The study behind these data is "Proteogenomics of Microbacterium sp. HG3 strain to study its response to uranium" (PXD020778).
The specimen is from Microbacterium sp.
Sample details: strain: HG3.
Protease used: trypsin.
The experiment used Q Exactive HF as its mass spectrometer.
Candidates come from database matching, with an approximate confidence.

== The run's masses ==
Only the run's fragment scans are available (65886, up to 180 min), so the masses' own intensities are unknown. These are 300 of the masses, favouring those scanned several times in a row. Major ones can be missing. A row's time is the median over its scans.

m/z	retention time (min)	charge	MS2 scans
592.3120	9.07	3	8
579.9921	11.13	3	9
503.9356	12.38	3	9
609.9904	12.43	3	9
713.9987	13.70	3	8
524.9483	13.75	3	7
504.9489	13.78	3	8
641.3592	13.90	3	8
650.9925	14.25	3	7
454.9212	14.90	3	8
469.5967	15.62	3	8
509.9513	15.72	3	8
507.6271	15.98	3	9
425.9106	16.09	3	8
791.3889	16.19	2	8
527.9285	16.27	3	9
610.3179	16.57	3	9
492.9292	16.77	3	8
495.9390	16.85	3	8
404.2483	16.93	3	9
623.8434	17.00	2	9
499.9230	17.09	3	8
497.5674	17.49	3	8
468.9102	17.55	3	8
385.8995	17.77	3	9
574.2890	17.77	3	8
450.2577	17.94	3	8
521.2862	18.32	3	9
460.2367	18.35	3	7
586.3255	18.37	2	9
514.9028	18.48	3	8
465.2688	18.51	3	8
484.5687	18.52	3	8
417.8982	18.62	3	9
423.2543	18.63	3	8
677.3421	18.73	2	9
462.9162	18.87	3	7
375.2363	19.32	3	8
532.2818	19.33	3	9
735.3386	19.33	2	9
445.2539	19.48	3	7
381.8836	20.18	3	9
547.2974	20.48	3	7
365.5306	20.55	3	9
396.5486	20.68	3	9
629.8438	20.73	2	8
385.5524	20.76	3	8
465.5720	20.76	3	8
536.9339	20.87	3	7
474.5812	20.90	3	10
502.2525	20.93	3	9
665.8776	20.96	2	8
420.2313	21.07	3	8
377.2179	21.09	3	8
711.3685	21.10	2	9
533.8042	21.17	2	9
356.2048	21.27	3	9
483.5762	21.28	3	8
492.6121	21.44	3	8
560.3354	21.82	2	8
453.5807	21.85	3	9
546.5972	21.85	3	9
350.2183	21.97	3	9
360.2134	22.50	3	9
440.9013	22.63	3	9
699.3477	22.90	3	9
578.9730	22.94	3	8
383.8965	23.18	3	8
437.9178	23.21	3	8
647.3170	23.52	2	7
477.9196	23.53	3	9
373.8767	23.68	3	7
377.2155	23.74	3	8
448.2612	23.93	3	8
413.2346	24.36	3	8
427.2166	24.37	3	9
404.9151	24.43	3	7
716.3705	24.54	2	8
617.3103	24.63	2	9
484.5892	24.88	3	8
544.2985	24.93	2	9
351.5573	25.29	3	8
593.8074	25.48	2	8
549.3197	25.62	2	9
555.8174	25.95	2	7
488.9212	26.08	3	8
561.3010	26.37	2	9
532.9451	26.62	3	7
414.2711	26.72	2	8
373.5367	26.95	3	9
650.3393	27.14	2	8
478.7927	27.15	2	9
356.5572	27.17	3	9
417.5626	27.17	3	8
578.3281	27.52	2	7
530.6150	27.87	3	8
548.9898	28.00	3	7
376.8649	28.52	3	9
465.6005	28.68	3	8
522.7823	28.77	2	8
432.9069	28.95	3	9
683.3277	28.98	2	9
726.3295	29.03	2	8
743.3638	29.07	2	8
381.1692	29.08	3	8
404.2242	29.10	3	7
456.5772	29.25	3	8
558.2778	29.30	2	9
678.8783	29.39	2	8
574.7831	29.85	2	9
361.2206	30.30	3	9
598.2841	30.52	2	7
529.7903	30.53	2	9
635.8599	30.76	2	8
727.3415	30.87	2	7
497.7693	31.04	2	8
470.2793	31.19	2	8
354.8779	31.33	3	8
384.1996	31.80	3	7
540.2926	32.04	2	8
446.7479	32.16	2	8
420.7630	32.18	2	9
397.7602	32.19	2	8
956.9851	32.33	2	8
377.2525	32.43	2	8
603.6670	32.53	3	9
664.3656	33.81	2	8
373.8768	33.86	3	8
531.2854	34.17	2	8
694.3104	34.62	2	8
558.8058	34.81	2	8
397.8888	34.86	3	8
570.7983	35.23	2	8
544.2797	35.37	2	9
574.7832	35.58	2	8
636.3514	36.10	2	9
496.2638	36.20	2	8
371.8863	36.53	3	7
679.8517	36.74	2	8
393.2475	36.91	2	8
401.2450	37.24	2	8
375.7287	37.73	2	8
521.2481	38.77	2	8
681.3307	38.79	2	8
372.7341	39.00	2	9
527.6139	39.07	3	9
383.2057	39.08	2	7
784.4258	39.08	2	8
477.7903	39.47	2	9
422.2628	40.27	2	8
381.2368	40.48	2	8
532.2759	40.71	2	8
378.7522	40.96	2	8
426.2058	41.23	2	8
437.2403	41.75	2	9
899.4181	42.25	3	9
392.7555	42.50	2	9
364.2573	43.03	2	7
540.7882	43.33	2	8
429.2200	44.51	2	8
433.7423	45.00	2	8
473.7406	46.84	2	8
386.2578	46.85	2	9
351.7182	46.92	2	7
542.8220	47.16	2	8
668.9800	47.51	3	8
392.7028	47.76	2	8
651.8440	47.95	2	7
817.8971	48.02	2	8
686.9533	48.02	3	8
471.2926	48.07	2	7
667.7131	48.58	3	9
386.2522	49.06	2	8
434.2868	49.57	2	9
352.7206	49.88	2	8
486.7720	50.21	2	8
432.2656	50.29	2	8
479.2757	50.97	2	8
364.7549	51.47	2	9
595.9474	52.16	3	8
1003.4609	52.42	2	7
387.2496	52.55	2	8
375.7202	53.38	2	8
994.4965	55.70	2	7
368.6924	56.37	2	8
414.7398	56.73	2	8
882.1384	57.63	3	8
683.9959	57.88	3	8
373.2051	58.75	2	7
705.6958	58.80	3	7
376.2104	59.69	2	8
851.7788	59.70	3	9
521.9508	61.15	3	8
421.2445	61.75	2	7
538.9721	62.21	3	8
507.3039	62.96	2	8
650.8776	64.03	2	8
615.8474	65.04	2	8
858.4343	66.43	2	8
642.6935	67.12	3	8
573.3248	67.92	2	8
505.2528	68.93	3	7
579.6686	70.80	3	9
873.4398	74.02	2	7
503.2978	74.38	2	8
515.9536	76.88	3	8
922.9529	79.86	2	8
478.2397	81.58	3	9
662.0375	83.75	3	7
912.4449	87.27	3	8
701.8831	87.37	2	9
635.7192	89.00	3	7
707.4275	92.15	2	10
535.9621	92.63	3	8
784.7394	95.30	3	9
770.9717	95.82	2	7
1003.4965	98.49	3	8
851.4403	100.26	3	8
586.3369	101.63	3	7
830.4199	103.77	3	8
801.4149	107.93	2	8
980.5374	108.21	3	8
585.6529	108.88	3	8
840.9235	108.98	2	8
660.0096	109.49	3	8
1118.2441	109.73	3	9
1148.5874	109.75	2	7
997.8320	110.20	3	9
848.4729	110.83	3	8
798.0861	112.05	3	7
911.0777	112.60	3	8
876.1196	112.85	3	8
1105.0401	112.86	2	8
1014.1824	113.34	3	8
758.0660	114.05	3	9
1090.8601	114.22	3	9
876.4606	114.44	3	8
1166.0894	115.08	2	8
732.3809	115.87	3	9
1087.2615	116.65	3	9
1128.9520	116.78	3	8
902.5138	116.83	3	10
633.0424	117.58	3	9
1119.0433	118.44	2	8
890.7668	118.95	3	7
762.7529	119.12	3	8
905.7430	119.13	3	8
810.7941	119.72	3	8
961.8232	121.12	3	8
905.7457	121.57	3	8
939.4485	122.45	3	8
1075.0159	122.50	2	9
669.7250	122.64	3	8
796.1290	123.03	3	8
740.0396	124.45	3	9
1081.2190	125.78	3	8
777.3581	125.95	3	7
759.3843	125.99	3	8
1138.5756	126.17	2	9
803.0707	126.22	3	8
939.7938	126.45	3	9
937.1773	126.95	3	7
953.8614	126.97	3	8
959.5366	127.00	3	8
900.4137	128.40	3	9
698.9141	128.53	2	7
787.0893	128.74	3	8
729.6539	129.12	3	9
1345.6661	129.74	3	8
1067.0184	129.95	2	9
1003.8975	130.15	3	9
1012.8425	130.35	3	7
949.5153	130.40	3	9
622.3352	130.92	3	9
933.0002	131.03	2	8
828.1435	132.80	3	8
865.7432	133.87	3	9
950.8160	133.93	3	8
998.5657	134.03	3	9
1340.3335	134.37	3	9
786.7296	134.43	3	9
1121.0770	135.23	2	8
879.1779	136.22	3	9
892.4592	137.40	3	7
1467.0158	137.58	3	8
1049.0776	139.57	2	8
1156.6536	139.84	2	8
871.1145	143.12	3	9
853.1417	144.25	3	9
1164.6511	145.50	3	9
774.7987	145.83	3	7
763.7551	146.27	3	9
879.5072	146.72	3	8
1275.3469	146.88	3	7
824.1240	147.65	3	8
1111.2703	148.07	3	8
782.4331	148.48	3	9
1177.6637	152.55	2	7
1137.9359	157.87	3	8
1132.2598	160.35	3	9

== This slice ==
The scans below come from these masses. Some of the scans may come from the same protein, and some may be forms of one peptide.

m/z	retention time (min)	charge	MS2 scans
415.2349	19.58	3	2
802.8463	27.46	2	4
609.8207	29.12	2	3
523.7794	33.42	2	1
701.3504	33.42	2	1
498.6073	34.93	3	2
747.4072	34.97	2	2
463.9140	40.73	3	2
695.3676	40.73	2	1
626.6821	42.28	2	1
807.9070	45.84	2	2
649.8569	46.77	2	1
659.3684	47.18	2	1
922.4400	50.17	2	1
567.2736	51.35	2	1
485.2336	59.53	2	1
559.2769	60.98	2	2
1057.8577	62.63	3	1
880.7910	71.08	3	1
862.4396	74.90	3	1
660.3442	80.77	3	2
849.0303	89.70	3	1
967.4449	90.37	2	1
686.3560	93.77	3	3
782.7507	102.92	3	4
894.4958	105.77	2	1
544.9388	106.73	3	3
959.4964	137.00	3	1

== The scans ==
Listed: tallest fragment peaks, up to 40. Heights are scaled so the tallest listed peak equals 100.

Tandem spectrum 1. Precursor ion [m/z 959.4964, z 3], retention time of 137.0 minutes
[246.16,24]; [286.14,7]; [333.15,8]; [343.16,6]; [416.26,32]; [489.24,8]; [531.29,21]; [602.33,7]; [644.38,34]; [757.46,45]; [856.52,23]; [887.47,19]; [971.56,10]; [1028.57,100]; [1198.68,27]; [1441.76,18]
Peptide matches:
  GVFGQIDAVLSGYQGGEGIGDVIIDAVAR (prob. 0.90)
Explained peaks:
1028.57	y10
757.46	y7
644.38	y6
416.26	y4
1198.68	y12
246.16	y2
856.52	y8
531.29	y5
887.47	b9
1441.76	y15
971.56	y9
333.15	FGQ internal
489.24	b5
602.33	b6
286.14	DAV internal
343.16	GIGD internal

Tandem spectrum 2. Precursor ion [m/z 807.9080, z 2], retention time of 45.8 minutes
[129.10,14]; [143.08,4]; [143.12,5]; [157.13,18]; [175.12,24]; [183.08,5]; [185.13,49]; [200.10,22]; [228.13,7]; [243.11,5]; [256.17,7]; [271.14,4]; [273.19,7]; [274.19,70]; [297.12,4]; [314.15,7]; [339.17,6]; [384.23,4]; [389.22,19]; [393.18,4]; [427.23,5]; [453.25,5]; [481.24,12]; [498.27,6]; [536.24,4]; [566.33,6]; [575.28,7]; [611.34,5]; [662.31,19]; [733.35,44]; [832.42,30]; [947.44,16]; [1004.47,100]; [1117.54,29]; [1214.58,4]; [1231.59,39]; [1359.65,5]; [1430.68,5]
Peptide matches:
  LAAQNLGDVASADDVR (prob. 0.99)
Explained peaks:
1004.47	y10
274.19	y2
185.13	b2
733.35	y7
1231.59	y12
832.42	y8
1117.54	y11
175.12	y1
200.10	AQ internal
662.31	y6
389.22	y3
157.13	a2
947.44	y9
481.24	b5-NH3
314.15	AQN internal
575.28	y5
256.17	b3
228.13	NL internal
498.27	b5
1430.68	y14
427.23	AQNL internal
243.11	QN internal
1359.65	y13
384.23	b4
143.08	AA internal
271.14	AAQ internal

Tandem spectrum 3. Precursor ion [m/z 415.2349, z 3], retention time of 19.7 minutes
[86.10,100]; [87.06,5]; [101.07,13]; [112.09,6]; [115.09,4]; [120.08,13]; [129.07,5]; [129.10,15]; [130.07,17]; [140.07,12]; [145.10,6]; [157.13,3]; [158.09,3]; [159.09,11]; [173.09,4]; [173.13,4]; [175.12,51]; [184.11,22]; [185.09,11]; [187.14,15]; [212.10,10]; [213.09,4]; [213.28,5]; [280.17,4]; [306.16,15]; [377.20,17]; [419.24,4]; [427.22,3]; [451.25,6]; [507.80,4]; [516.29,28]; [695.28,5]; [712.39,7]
Peptide matches:
  QTLTAGRPPFR (prob. 0.99)
Explained peaks:
86.10	imm L/I
175.12	y1
516.29	y4
101.07	a1
120.08	imm F
212.10	b2-H2O
712.39	y6-NH3
112.09	imm R-NH3
145.10	TA-CO internal
451.25	y8++
129.07	AG internal
507.80	y9++
419.24	y3
173.09	TA internal
213.09	b2-NH3
158.09	y1-NH3
427.22	b4-NH3

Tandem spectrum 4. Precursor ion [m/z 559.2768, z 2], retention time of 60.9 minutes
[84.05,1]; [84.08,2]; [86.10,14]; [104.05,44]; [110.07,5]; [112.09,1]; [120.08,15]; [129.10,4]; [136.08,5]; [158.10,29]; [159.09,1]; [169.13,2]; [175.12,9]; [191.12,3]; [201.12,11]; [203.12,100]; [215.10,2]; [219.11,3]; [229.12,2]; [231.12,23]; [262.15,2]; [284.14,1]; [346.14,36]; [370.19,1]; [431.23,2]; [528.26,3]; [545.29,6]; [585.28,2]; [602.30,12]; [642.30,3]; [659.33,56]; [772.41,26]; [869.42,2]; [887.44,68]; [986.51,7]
Peptide matches:
  MVDIGGPWSR (prob. 0.99)
Explained peaks:
203.12	a2
887.44	y8
659.33	y6
104.05	imm M
346.14	b3
772.41	y7
231.12	b2
86.10	imm L/I
602.30	y5
201.12	DI-CO internal
175.12	y1
986.51	y9
545.29	y4
528.26	y4-NH3
642.30	y6-NH3
229.12	DI internal
262.15	y2
215.10	VD internal
869.42	y8-H2O
585.28	y5-NH3
284.14	PW internal
112.09	imm R-NH3
159.09	imm W

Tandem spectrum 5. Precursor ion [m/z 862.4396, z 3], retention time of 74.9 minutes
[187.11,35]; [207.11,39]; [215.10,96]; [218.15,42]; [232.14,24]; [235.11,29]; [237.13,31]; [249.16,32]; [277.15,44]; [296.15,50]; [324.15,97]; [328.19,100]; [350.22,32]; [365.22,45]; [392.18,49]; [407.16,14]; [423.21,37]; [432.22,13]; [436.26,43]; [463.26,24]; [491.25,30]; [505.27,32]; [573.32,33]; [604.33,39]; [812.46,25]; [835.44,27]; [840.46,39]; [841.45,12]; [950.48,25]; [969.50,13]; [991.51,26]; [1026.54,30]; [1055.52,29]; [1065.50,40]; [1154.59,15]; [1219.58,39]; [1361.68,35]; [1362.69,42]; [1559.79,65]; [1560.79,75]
Peptide matches:
  VDLYLVHWPTPAKDDYVHAFAK (prob. 0.90)
Explained peaks:
328.19	b3
324.15	HW internal
215.10	b2
1560.79	y14 M+1
1559.79	y14
296.15	HW-CO internal
392.18	DLY internal
365.22	y3
277.15	LY internal
436.26	y4
1362.69	y12 M+1
218.15	y2
1065.50	y9
604.33	b5
840.46	b7
423.21	VHW internal
187.11	a2
1361.68	y12
573.32	y5
350.22	LVH internal
249.16	LY-CO internal
505.27	DLYL internal
237.13	VH internal
491.25	b4
1026.54	b8
835.44	y7
991.51	y17++
950.48	y8
463.26	a4

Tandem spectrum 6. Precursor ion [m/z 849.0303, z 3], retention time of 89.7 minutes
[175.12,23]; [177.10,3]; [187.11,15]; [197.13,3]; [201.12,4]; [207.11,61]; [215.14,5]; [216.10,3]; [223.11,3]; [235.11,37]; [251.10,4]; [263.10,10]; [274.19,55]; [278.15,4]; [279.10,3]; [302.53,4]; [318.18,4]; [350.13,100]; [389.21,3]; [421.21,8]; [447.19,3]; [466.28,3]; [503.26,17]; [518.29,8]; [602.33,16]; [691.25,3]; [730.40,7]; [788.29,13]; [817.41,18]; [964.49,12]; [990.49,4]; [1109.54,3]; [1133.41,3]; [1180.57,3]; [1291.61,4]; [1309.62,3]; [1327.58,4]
Peptide matches: no reliable match

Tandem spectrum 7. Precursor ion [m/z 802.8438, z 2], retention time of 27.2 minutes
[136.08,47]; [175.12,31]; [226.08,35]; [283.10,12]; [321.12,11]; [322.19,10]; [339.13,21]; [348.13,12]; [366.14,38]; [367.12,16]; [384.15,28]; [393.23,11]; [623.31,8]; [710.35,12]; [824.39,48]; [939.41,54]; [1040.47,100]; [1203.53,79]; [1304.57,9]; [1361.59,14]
Peptide matches:
  ENGTYTDNSTEAFR (prob. 0.99)
Explained peaks:
1040.47	y9
1203.53	y10
939.41	y8
824.39	y7
136.08	imm Y
226.08	b2-H2O
175.12	y1
384.15	b4-H2O
1361.59	y12
283.10	b3-H2O
710.35	y6
393.23	y3
322.19	y2
1304.57	y11
623.31	y5

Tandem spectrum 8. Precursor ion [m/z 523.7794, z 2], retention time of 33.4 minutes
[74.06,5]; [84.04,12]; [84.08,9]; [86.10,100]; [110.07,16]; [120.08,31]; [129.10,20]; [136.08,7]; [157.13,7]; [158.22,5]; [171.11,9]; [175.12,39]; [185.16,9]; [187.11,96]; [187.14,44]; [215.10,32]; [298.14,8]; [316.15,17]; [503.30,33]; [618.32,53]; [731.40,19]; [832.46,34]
Peptide matches:
  DVTIDTGAVR (prob. 0.99)
Explained peaks:
86.10	imm L/I
187.11	a2
618.32	y6
175.12	y1
832.46	y8
503.30	y5
215.10	b2
731.40	y7
316.15	b3
171.11	AV internal
298.14	b3-H2O
74.06	imm T

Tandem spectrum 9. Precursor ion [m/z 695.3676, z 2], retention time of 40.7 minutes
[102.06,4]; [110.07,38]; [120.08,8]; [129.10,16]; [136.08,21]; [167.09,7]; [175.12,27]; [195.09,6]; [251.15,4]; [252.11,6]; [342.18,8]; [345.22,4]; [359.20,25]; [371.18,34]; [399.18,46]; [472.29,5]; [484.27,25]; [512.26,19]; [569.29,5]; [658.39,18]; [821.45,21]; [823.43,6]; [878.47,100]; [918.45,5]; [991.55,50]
Peptide matches:
  FGGHIGYSVIPSR (prob. 0.99)
Explained peaks:
878.47	y8
991.55	y9
399.18	b4
110.07	imm H
371.18	a4
175.12	y1
359.20	y3
484.27	a5
136.08	imm Y
821.45	y7
512.26	b5
658.39	y6
342.18	y3-NH3
120.08	imm F
167.09	GH-CO internal
195.09	GH internal
252.11	GGH internal
569.29	b6
918.45	b9
472.29	y4
251.15	HI internal

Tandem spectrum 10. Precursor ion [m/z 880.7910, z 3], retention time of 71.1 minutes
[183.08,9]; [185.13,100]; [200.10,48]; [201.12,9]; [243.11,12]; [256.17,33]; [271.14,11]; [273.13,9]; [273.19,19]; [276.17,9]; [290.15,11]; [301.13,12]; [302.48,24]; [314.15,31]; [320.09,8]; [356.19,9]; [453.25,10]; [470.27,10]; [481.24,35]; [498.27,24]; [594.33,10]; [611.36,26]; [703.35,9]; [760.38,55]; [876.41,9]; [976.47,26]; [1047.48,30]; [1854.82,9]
Peptide matches:
  LAAQNLGDVASADDVRDLVNGVRDR as its M+1 isotope (prob. 0.55)
  anything else (prob. 0.45)
Explained peaks:
185.13	b2
481.24	b5-NH3
256.17	b3
314.15	AQN internal
611.36	b6
498.27	b5
290.15	y2
271.14	AAQ internal
594.33	b6-NH3
470.27	a5
356.19	QNL internal

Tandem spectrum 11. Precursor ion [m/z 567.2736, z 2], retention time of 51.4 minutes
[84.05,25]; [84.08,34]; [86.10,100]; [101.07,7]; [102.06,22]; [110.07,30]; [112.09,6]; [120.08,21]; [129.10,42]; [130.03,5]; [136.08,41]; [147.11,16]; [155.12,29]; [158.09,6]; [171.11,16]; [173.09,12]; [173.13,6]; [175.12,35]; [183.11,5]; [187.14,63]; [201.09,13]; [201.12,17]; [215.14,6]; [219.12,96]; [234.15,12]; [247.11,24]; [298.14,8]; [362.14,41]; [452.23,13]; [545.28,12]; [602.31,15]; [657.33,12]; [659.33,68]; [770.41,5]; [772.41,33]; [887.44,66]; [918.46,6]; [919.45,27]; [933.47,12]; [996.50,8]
Compared with scan 4, this peptide measures about 15.99 Da heavier. Shared peaks include scan 4's y1, y4, y5, y6, y7 and y8. Shifted by that mass: that scan's b2 to 247.11, b3 to 362.14.
Peptide matches:
  M(ox)VDIGGPWSR (prob. 0.99)
Explained peaks:
86.10	imm L/I
219.12	a2
659.33	y6
887.44	y8
362.14	b3
175.12	y1
772.41	y7
247.11	b2
171.11	IG internal
602.31	y5
545.28	y4
298.14	b3-CH4SO
112.09	imm R-NH3
158.09	y1-NH3
183.11	b2-CH4SO

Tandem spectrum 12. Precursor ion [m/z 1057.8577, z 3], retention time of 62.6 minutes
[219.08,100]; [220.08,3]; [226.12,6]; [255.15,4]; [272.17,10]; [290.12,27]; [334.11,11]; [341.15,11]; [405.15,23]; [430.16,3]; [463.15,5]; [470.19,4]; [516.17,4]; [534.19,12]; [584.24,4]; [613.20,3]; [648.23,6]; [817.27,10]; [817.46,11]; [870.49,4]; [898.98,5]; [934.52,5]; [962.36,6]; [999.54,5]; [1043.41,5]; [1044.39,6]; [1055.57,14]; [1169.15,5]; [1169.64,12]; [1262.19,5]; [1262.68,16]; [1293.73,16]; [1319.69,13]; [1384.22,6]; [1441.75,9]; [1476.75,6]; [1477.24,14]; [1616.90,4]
Peptide matches: no reliable match
A peptide near this m/z would explain some peaks: AM(ox)ADENGEQVLEAYPSRPVQVQGLNSVPR, 3+, precursor 1057.53. Ions: b2 219.08, y2 272.17, b3 290.12, b4 405.15, b5 534.19, b6 648.23, b9 962.36, y12 1293.73

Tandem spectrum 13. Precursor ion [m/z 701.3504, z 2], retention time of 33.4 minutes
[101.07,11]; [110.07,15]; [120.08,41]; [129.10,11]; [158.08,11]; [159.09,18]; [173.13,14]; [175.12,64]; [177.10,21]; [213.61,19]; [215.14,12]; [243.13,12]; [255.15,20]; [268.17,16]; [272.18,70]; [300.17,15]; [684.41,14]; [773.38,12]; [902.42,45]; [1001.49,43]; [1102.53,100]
Peptide matches:
  WLTVETTHGAMR (prob. 0.90)
Explained peaks:
1102.53	y10
272.18	a2
175.12	y1
902.42	y8
1001.49	y9
159.09	imm W
110.07	imm H
300.17	b2
215.14	LT internal
773.38	y7

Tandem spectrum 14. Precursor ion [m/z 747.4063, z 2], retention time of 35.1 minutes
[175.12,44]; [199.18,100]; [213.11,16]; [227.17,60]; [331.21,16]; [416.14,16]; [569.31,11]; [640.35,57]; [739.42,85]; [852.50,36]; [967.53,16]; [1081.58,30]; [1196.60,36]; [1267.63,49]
Peptide matches:
  LLADNDIVATHGVR (prob. 0.99)
Explained peaks:
199.18	a2
739.42	y7
227.17	b2
640.35	y6
1267.63	y12
175.12	y1
852.50	y8
1196.60	y11
1081.58	y10
416.14	ADND internal
967.53	y9
331.21	y3
569.31	y5

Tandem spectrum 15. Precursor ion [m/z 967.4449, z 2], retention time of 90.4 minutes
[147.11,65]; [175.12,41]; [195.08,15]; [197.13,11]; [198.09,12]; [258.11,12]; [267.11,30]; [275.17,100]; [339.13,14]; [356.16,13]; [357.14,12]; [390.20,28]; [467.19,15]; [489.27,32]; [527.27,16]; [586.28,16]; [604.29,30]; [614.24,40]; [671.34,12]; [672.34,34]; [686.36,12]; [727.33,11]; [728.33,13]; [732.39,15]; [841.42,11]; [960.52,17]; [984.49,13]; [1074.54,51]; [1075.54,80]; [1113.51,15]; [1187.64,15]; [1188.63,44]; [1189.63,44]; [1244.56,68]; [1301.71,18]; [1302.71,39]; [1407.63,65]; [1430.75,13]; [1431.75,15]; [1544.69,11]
Peptide matches:
  FLEHYMEEYAAFVER (prob. 0.90)
Explained peaks:
1244.56	y10
1407.63	y11
175.12	y1
390.20	b3
527.27	b4
1113.51	y9
984.49	y8
1544.69	y12

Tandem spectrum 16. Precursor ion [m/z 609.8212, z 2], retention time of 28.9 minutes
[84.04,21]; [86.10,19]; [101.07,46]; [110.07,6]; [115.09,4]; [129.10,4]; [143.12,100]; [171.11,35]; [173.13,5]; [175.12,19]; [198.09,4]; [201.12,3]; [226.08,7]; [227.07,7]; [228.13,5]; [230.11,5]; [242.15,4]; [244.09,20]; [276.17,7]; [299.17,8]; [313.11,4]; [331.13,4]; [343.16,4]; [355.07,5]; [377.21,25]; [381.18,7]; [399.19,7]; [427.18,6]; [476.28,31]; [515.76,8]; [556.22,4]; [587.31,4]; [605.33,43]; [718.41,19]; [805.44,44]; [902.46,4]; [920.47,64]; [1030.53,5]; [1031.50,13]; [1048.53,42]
Peptide matches:
  AVQDSLEVTTR (prob. 0.99)
Explained peaks:
143.12	a2
920.47	y8
101.07	imm Q
805.44	y7
605.33	y5
1048.53	y9
171.11	b2
476.28	y4
377.21	y3
84.04	imm E-H2O
244.09	QD internal
175.12	y1
86.10	imm L/I
718.41	y6
1031.50	y9-NH3
515.76	y9-H2O++
299.17	b3
276.17	y2
1030.53	y9-H2O
228.13	VQ internal
173.13	SL-CO internal
587.31	y5-H2O
313.11	QDS-H2O internal
902.46	y8-H2O
331.13	QDS internal
343.16	VQD internal
201.12	SL internal

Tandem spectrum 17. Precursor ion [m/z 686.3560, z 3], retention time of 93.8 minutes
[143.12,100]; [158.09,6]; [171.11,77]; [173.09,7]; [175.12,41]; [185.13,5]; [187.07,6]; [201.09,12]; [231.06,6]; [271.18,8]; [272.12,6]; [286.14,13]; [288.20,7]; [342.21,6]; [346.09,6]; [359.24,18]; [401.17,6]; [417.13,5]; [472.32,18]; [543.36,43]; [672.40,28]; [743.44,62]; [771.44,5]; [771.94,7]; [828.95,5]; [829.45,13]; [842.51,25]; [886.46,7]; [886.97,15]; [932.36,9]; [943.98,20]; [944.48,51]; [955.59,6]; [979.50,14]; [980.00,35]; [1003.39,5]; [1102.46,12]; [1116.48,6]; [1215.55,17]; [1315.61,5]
Peptide matches:
  VADDDETARELVAEAIALR (prob. 0.99)
Explained peaks:
143.12	a2
171.11	b2
743.44	y7
543.36	y5
175.12	y1
672.40	y6
842.51	y8
943.98	y17++
472.32	y4
359.24	y3
1215.55	b11
979.50	y18++
286.14	b3
1102.46	b10
201.09	AE internal
271.18	y2-NH3
771.94	y14++ M+1
886.46	y16++
288.20	y2
173.09	TA internal
187.07	AD internal
231.06	DD internal
346.09	DDD internal
955.59	y9
272.12	AEA internal
342.21	y3-NH3
158.09	y1-NH3
401.17	b4
771.44	y14++
828.95	y15++
185.13	AI internal
417.13	ADDD internal

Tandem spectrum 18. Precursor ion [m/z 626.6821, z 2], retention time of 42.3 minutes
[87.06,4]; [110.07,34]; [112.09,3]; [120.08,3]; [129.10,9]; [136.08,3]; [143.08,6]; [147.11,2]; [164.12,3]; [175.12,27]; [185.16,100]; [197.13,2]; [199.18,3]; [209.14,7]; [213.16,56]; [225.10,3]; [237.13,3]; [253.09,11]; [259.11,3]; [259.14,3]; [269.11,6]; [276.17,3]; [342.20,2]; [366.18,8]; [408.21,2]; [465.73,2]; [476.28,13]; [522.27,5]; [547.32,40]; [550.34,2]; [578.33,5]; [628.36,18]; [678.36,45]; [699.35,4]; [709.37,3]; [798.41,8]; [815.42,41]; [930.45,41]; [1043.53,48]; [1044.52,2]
Peptide matches: no confident match

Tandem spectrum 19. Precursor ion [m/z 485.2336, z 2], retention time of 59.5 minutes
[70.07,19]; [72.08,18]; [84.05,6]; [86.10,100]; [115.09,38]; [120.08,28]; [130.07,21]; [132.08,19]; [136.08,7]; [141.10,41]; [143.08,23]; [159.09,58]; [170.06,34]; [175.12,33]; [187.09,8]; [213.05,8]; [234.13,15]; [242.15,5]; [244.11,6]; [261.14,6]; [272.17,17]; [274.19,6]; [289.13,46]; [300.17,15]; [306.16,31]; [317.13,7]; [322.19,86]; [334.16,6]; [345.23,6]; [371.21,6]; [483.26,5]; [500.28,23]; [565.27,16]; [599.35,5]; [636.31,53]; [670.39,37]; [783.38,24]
Peptide matches:
  WFAAGDFR (prob. 0.99)
Explained peaks:
322.19	y2
159.09	imm W
636.31	y6
175.12	y1
306.16	a2
120.08	imm F
783.38	y7
565.27	y5
334.16	b2

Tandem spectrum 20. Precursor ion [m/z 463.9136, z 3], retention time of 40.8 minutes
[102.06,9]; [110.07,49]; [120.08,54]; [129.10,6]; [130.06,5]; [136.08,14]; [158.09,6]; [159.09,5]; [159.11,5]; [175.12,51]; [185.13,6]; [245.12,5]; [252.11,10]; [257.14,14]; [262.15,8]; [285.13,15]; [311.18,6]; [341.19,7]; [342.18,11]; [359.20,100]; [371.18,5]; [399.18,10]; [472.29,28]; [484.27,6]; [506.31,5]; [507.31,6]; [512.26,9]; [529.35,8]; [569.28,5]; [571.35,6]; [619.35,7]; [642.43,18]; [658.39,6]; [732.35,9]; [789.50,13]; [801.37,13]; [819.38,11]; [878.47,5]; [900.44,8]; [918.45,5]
Same neutral mass as scan 9, at another charge and at about the same time. Shared peaks include scan 9's b5, b6, b9, y1, y3, y4, y6 and y8.
Peptide matches:
  FGGHIGYSVIPSR (prob. 0.99)
Explained peaks:
359.20	y3
120.08	imm F
175.12	y1
110.07	imm H
472.29	y4
136.08	imm Y
801.37	b8-H2O
819.38	b8
342.18	y3-NH3
252.11	GGH internal
399.18	b4
732.35	b7
512.26	b5
900.44	b9-H2O
262.15	y2
341.19	y3-H2O
158.09	y1-NH3
484.27	a5
658.39	y6
878.47	y8
245.12	y2-NH3
569.28	b6
918.45	b9
371.18	a4

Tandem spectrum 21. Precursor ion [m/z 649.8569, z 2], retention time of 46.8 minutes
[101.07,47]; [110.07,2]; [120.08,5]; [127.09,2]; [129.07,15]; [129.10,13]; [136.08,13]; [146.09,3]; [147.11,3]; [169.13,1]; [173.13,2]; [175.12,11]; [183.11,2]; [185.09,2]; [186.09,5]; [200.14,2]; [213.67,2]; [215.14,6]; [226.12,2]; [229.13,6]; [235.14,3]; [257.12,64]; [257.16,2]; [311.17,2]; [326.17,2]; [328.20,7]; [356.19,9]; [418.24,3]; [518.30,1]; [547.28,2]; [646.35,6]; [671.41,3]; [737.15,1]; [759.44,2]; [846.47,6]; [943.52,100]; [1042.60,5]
Peptide matches:
  AGQVPSIVEAATR (prob. 0.99)
Explained peaks:
943.52	y9
257.12	b3
101.07	a2
129.07	b2
175.12	y1
356.19	b4
328.20	a4
846.47	y8
229.13	a3
646.35	y6
186.09	GQ internal
1042.60	y10
418.24	y4
759.44	y7
547.28	y5
185.09	PS internal

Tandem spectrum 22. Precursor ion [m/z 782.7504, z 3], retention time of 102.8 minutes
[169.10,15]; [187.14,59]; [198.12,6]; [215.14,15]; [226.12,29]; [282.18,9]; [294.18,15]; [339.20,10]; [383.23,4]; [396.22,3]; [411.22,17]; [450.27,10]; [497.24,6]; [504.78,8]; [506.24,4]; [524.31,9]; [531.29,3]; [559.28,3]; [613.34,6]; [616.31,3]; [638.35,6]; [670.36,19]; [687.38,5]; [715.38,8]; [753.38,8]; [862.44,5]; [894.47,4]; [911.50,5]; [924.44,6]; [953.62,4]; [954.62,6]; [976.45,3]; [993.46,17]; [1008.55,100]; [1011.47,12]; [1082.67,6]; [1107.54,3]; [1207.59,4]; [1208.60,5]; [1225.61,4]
Peptide matches:
  TIPALELNDGNSIPQLGYGVFK (prob. 0.90)
Explained peaks:
1008.55	y9
187.14	a2
226.12	PQ internal
670.36	y6
411.22	PALE internal
294.18	y2
215.14	b2
169.10	PA internal
450.27	y4
339.20	IPQ internal
282.18	IPA internal
504.78	y9++
613.34	y5
198.12	PQ-CO internal
638.35	PALELN internal
911.50	y8
1207.59	b12-H2O
1225.61	b12
894.47	y8-NH3
383.23	b4
616.31	PQLGYG internal
559.28	PQLGY internal
396.22	PQLG internal

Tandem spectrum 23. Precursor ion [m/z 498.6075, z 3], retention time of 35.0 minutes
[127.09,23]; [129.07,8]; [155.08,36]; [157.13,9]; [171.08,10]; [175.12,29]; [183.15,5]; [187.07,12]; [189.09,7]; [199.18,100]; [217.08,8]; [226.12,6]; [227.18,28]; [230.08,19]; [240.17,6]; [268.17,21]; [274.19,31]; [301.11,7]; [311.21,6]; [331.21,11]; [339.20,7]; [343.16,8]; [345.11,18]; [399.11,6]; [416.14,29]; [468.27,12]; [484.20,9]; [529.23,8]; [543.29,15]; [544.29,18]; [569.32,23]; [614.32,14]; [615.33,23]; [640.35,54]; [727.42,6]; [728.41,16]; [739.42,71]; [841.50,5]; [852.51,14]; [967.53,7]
Same neutral mass as scan 14, at another charge and at about the same time. The peaks in common include scan 14's b2, y1, y3, y5, y6, y7, y8 and y9.
Peptide matches:
  LLADNDIVATHGVR (prob. 0.99)
Explained peaks:
199.18	a2
739.42	y7
640.35	y6
274.19	y2
175.12	y1
416.14	ADND internal
227.18	b2
569.32	y5
230.08	DN internal
345.11	DND internal
852.51	y8
468.27	y4
187.07	AD internal
331.21	y3
343.16	NDI internal
967.53	y9
301.11	ADN internal

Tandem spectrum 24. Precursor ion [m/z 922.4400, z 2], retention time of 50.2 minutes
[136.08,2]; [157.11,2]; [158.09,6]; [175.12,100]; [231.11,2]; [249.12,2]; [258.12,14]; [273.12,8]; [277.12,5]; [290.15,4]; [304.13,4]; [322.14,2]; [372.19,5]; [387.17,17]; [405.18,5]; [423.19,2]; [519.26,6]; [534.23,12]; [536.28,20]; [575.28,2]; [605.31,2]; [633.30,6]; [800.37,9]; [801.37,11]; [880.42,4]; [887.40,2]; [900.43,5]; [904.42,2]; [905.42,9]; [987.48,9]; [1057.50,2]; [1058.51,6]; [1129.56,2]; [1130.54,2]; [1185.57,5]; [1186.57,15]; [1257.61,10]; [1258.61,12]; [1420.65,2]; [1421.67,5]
Peptide matches:
  SSFTYAGAATVAEFHER (prob. 0.75)
  SSFTYAGAATVAQFHER as its M+1 isotope (prob. 0.15)
Explained peaks (first sequence):
175.12	y1
1258.61	y12
158.09	y1-NH3
1421.67	y13
277.12	EF internal
405.18	b4-H2O
304.13	b3-H2O
136.08	imm Y
249.12	FT internal
423.19	b4
157.11	y1-H2O
1130.54	y10
322.14	b3

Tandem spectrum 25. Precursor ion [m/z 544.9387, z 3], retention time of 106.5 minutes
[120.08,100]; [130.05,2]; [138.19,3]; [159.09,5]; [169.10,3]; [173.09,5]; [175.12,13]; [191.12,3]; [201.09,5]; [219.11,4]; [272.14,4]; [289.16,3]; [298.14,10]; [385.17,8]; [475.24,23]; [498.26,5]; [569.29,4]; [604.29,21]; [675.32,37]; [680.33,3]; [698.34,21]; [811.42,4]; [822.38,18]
Peptide matches:
  SPAEIAEIFAEWNR (prob. 0.99)
Explained peaks:
120.08	imm F
675.32	y5
475.24	y3
604.29	y4
698.34	b7
822.38	y6
175.12	y1
298.14	PAE internal
385.17	b4
159.09	imm W
201.09	AE internal
498.26	b5
173.09	AE-CO internal
569.29	b6
811.42	b8
219.11	FA internal
272.14	y2-NH3
191.12	FA-CO internal
680.33	b7-H2O
289.16	y2
169.10	PA internal

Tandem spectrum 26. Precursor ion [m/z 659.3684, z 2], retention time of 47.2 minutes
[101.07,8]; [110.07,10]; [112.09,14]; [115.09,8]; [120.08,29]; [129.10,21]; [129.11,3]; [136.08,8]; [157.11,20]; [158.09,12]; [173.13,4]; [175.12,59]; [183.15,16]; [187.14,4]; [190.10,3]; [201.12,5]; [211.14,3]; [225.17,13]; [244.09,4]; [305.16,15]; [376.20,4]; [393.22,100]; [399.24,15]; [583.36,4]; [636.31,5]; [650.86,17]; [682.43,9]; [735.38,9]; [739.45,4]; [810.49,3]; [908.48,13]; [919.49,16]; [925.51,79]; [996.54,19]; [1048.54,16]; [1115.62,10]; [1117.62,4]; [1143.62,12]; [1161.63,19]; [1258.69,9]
Peptide matches:
  RIEALVGADAFR (prob. 0.99)
Explained peaks:
393.22	y3
925.51	b9
175.12	y1
120.08	imm F
157.11	y1-H2O
1161.63	y11
996.54	b10
650.86	prec-NH3++
919.49	y9
1048.54	y10
399.24	b3
305.16	y2-NH3
112.09	imm R-NH3
908.48	b9-NH3
1143.62	b11
158.09	y1-NH3
1115.62	a11
735.38	y7
682.43	b6
636.31	y6
244.09	GAD internal
376.20	y3-NH3
739.45	b7
583.36	b5
810.49	b8
129.11	a1

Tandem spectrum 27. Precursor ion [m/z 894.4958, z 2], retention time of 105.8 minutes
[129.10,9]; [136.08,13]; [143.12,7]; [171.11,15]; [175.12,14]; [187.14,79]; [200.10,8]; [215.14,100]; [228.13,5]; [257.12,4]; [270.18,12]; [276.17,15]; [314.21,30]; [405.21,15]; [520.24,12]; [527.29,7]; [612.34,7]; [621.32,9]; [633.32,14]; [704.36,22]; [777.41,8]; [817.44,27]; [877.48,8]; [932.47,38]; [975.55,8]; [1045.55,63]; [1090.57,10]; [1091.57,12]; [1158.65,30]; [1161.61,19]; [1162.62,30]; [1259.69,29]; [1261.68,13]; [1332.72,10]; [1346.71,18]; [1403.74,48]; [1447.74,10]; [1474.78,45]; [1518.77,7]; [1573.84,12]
Peptide matches:
  TLVAGSTILDLALDETR (prob. 0.99)
Explained peaks:
215.14	b2
187.14	a2
1045.55	y9
1403.74	y13
1474.78	y14
932.47	y8
314.21	b3
1158.65	y10
1259.69	y11
817.44	y7
704.36	y6
1346.71	y12
276.17	y2
405.21	y3
633.32	y5
175.12	y1
1573.84	y15
520.24	y4
612.34	b7-H2O
228.13	VAG internal
Further peaks fit a co-eluting peptide: LGVADAVADVVETGTTLR, 2+, precursor 893.98. Ions: b2 171.11, b3 270.18, b6 527.29, y7 777.41, y9 975.55, y11 1161.61

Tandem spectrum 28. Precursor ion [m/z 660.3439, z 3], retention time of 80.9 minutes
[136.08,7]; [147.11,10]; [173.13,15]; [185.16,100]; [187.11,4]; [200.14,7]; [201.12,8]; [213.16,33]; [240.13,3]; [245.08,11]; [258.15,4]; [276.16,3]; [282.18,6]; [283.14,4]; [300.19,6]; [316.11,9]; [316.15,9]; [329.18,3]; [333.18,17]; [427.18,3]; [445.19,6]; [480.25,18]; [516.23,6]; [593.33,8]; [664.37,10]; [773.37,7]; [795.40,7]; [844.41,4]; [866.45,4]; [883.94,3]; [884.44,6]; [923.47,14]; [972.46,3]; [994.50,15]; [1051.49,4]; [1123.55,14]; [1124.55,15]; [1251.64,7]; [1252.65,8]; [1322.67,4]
Peptide matches:
  IVSLDEAKEAGAMALFGEK (prob. 0.99)
Explained peaks:
185.16	a2
213.16	b2
480.25	y4
333.18	y3
173.13	SL-CO internal
994.50	y10
1124.55	y11 M+1
923.47	y9
1123.55	y11
245.08	DE internal
147.11	y1
664.37	y6
316.15	y3-NH3
316.11	DEA internal
201.12	SL internal
593.33	y5
1252.65	y12 M+1
1251.64	y12
795.40	y7
200.14	AK internal
282.18	b3-H2O
300.19	b3
884.44	y17++ M+1
445.19	SLDE internal
258.15	y2-H2O
187.11	VS internal
1322.67	y13
866.45	y8
329.18	EAK internal
883.94	y17++
276.16	y2

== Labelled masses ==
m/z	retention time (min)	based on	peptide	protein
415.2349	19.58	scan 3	QTLTAGRPPFR	Neutral metalloproteinase (A0AAJ5VBV7)
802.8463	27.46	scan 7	ENGTYTDNSTEAFR	-
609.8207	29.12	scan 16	AVQDSLEVTTR	a variant or close relative of alaS
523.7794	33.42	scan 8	DVTIDTGAVR	-
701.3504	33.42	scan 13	WLTVETTHGAMR	-
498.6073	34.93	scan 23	LLADNDIVATHGVR	-
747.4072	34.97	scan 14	LLADNDIVATHGVR	-
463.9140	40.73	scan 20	FGGHIGYSVIPSR	-
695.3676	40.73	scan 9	FGGHIGYSVIPSR	-
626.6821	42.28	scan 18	no label	-
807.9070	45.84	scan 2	LAAQNLGDVASADDVR	alaS
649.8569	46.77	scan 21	AGQVPSIVEAATR	alaS
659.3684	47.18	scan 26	RIEALVGADAFR	alaS
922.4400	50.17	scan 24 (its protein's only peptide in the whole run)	SSFTYAGAATVAEFHER (uncertain)	guaB1, if the peptide is right (rests on one peptide)
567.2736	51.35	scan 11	M(ox)VDIGGPWSR	alaS
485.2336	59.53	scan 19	WFAAGDFR	-
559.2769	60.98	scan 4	MVDIGGPWSR	alaS
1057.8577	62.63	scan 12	no label	-
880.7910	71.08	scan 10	LAAQNLGDVASADDVRDLVNGVRDR as its M+1 isotope (uncertain)	alaS, if the peptide is right
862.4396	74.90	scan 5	VDLYLVHWPTPAKDDYVHAFAK	2,5-diketo-D-gluconic acid reductase (A0A4Y4B5M7)
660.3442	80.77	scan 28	IVSLDEAKEAGAMALFGEK	alaS
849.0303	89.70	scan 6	no label	-
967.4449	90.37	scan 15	FLEHYMEEYAAFVER	-
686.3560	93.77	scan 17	VADDDETARELVAEAIALR	-
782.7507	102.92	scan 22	TIPALELNDGNSIPQLGYGVFK	2,5-diketo-D-gluconic acid reductase (A0A4Y4B5M7)
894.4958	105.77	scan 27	TLVAGSTILDLALDETR	alaS
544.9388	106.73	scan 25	SPAEIAEIFAEWNR	-
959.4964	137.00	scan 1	GVFGQIDAVLSGYQGGEGIGDVIIDAVAR	-

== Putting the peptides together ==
- Scans 2, 4, 11, 16, 21, 26, 27 and 28: 7 peptides of Alanine--tRNA ligase (alaS, A0AAD3X4U3, Microbacterium maritypicum) or of its close relatives. Scan 10 may belong here too.
- Scans 5 and 22: 2 peptides of 2,5-diketo-D-gluconic acid reductase (MLI01_06650, A0A4Y4B5M7, Microbacterium maritypicum). These scans cover residues 2-23 and 102-123 of its 278 residues.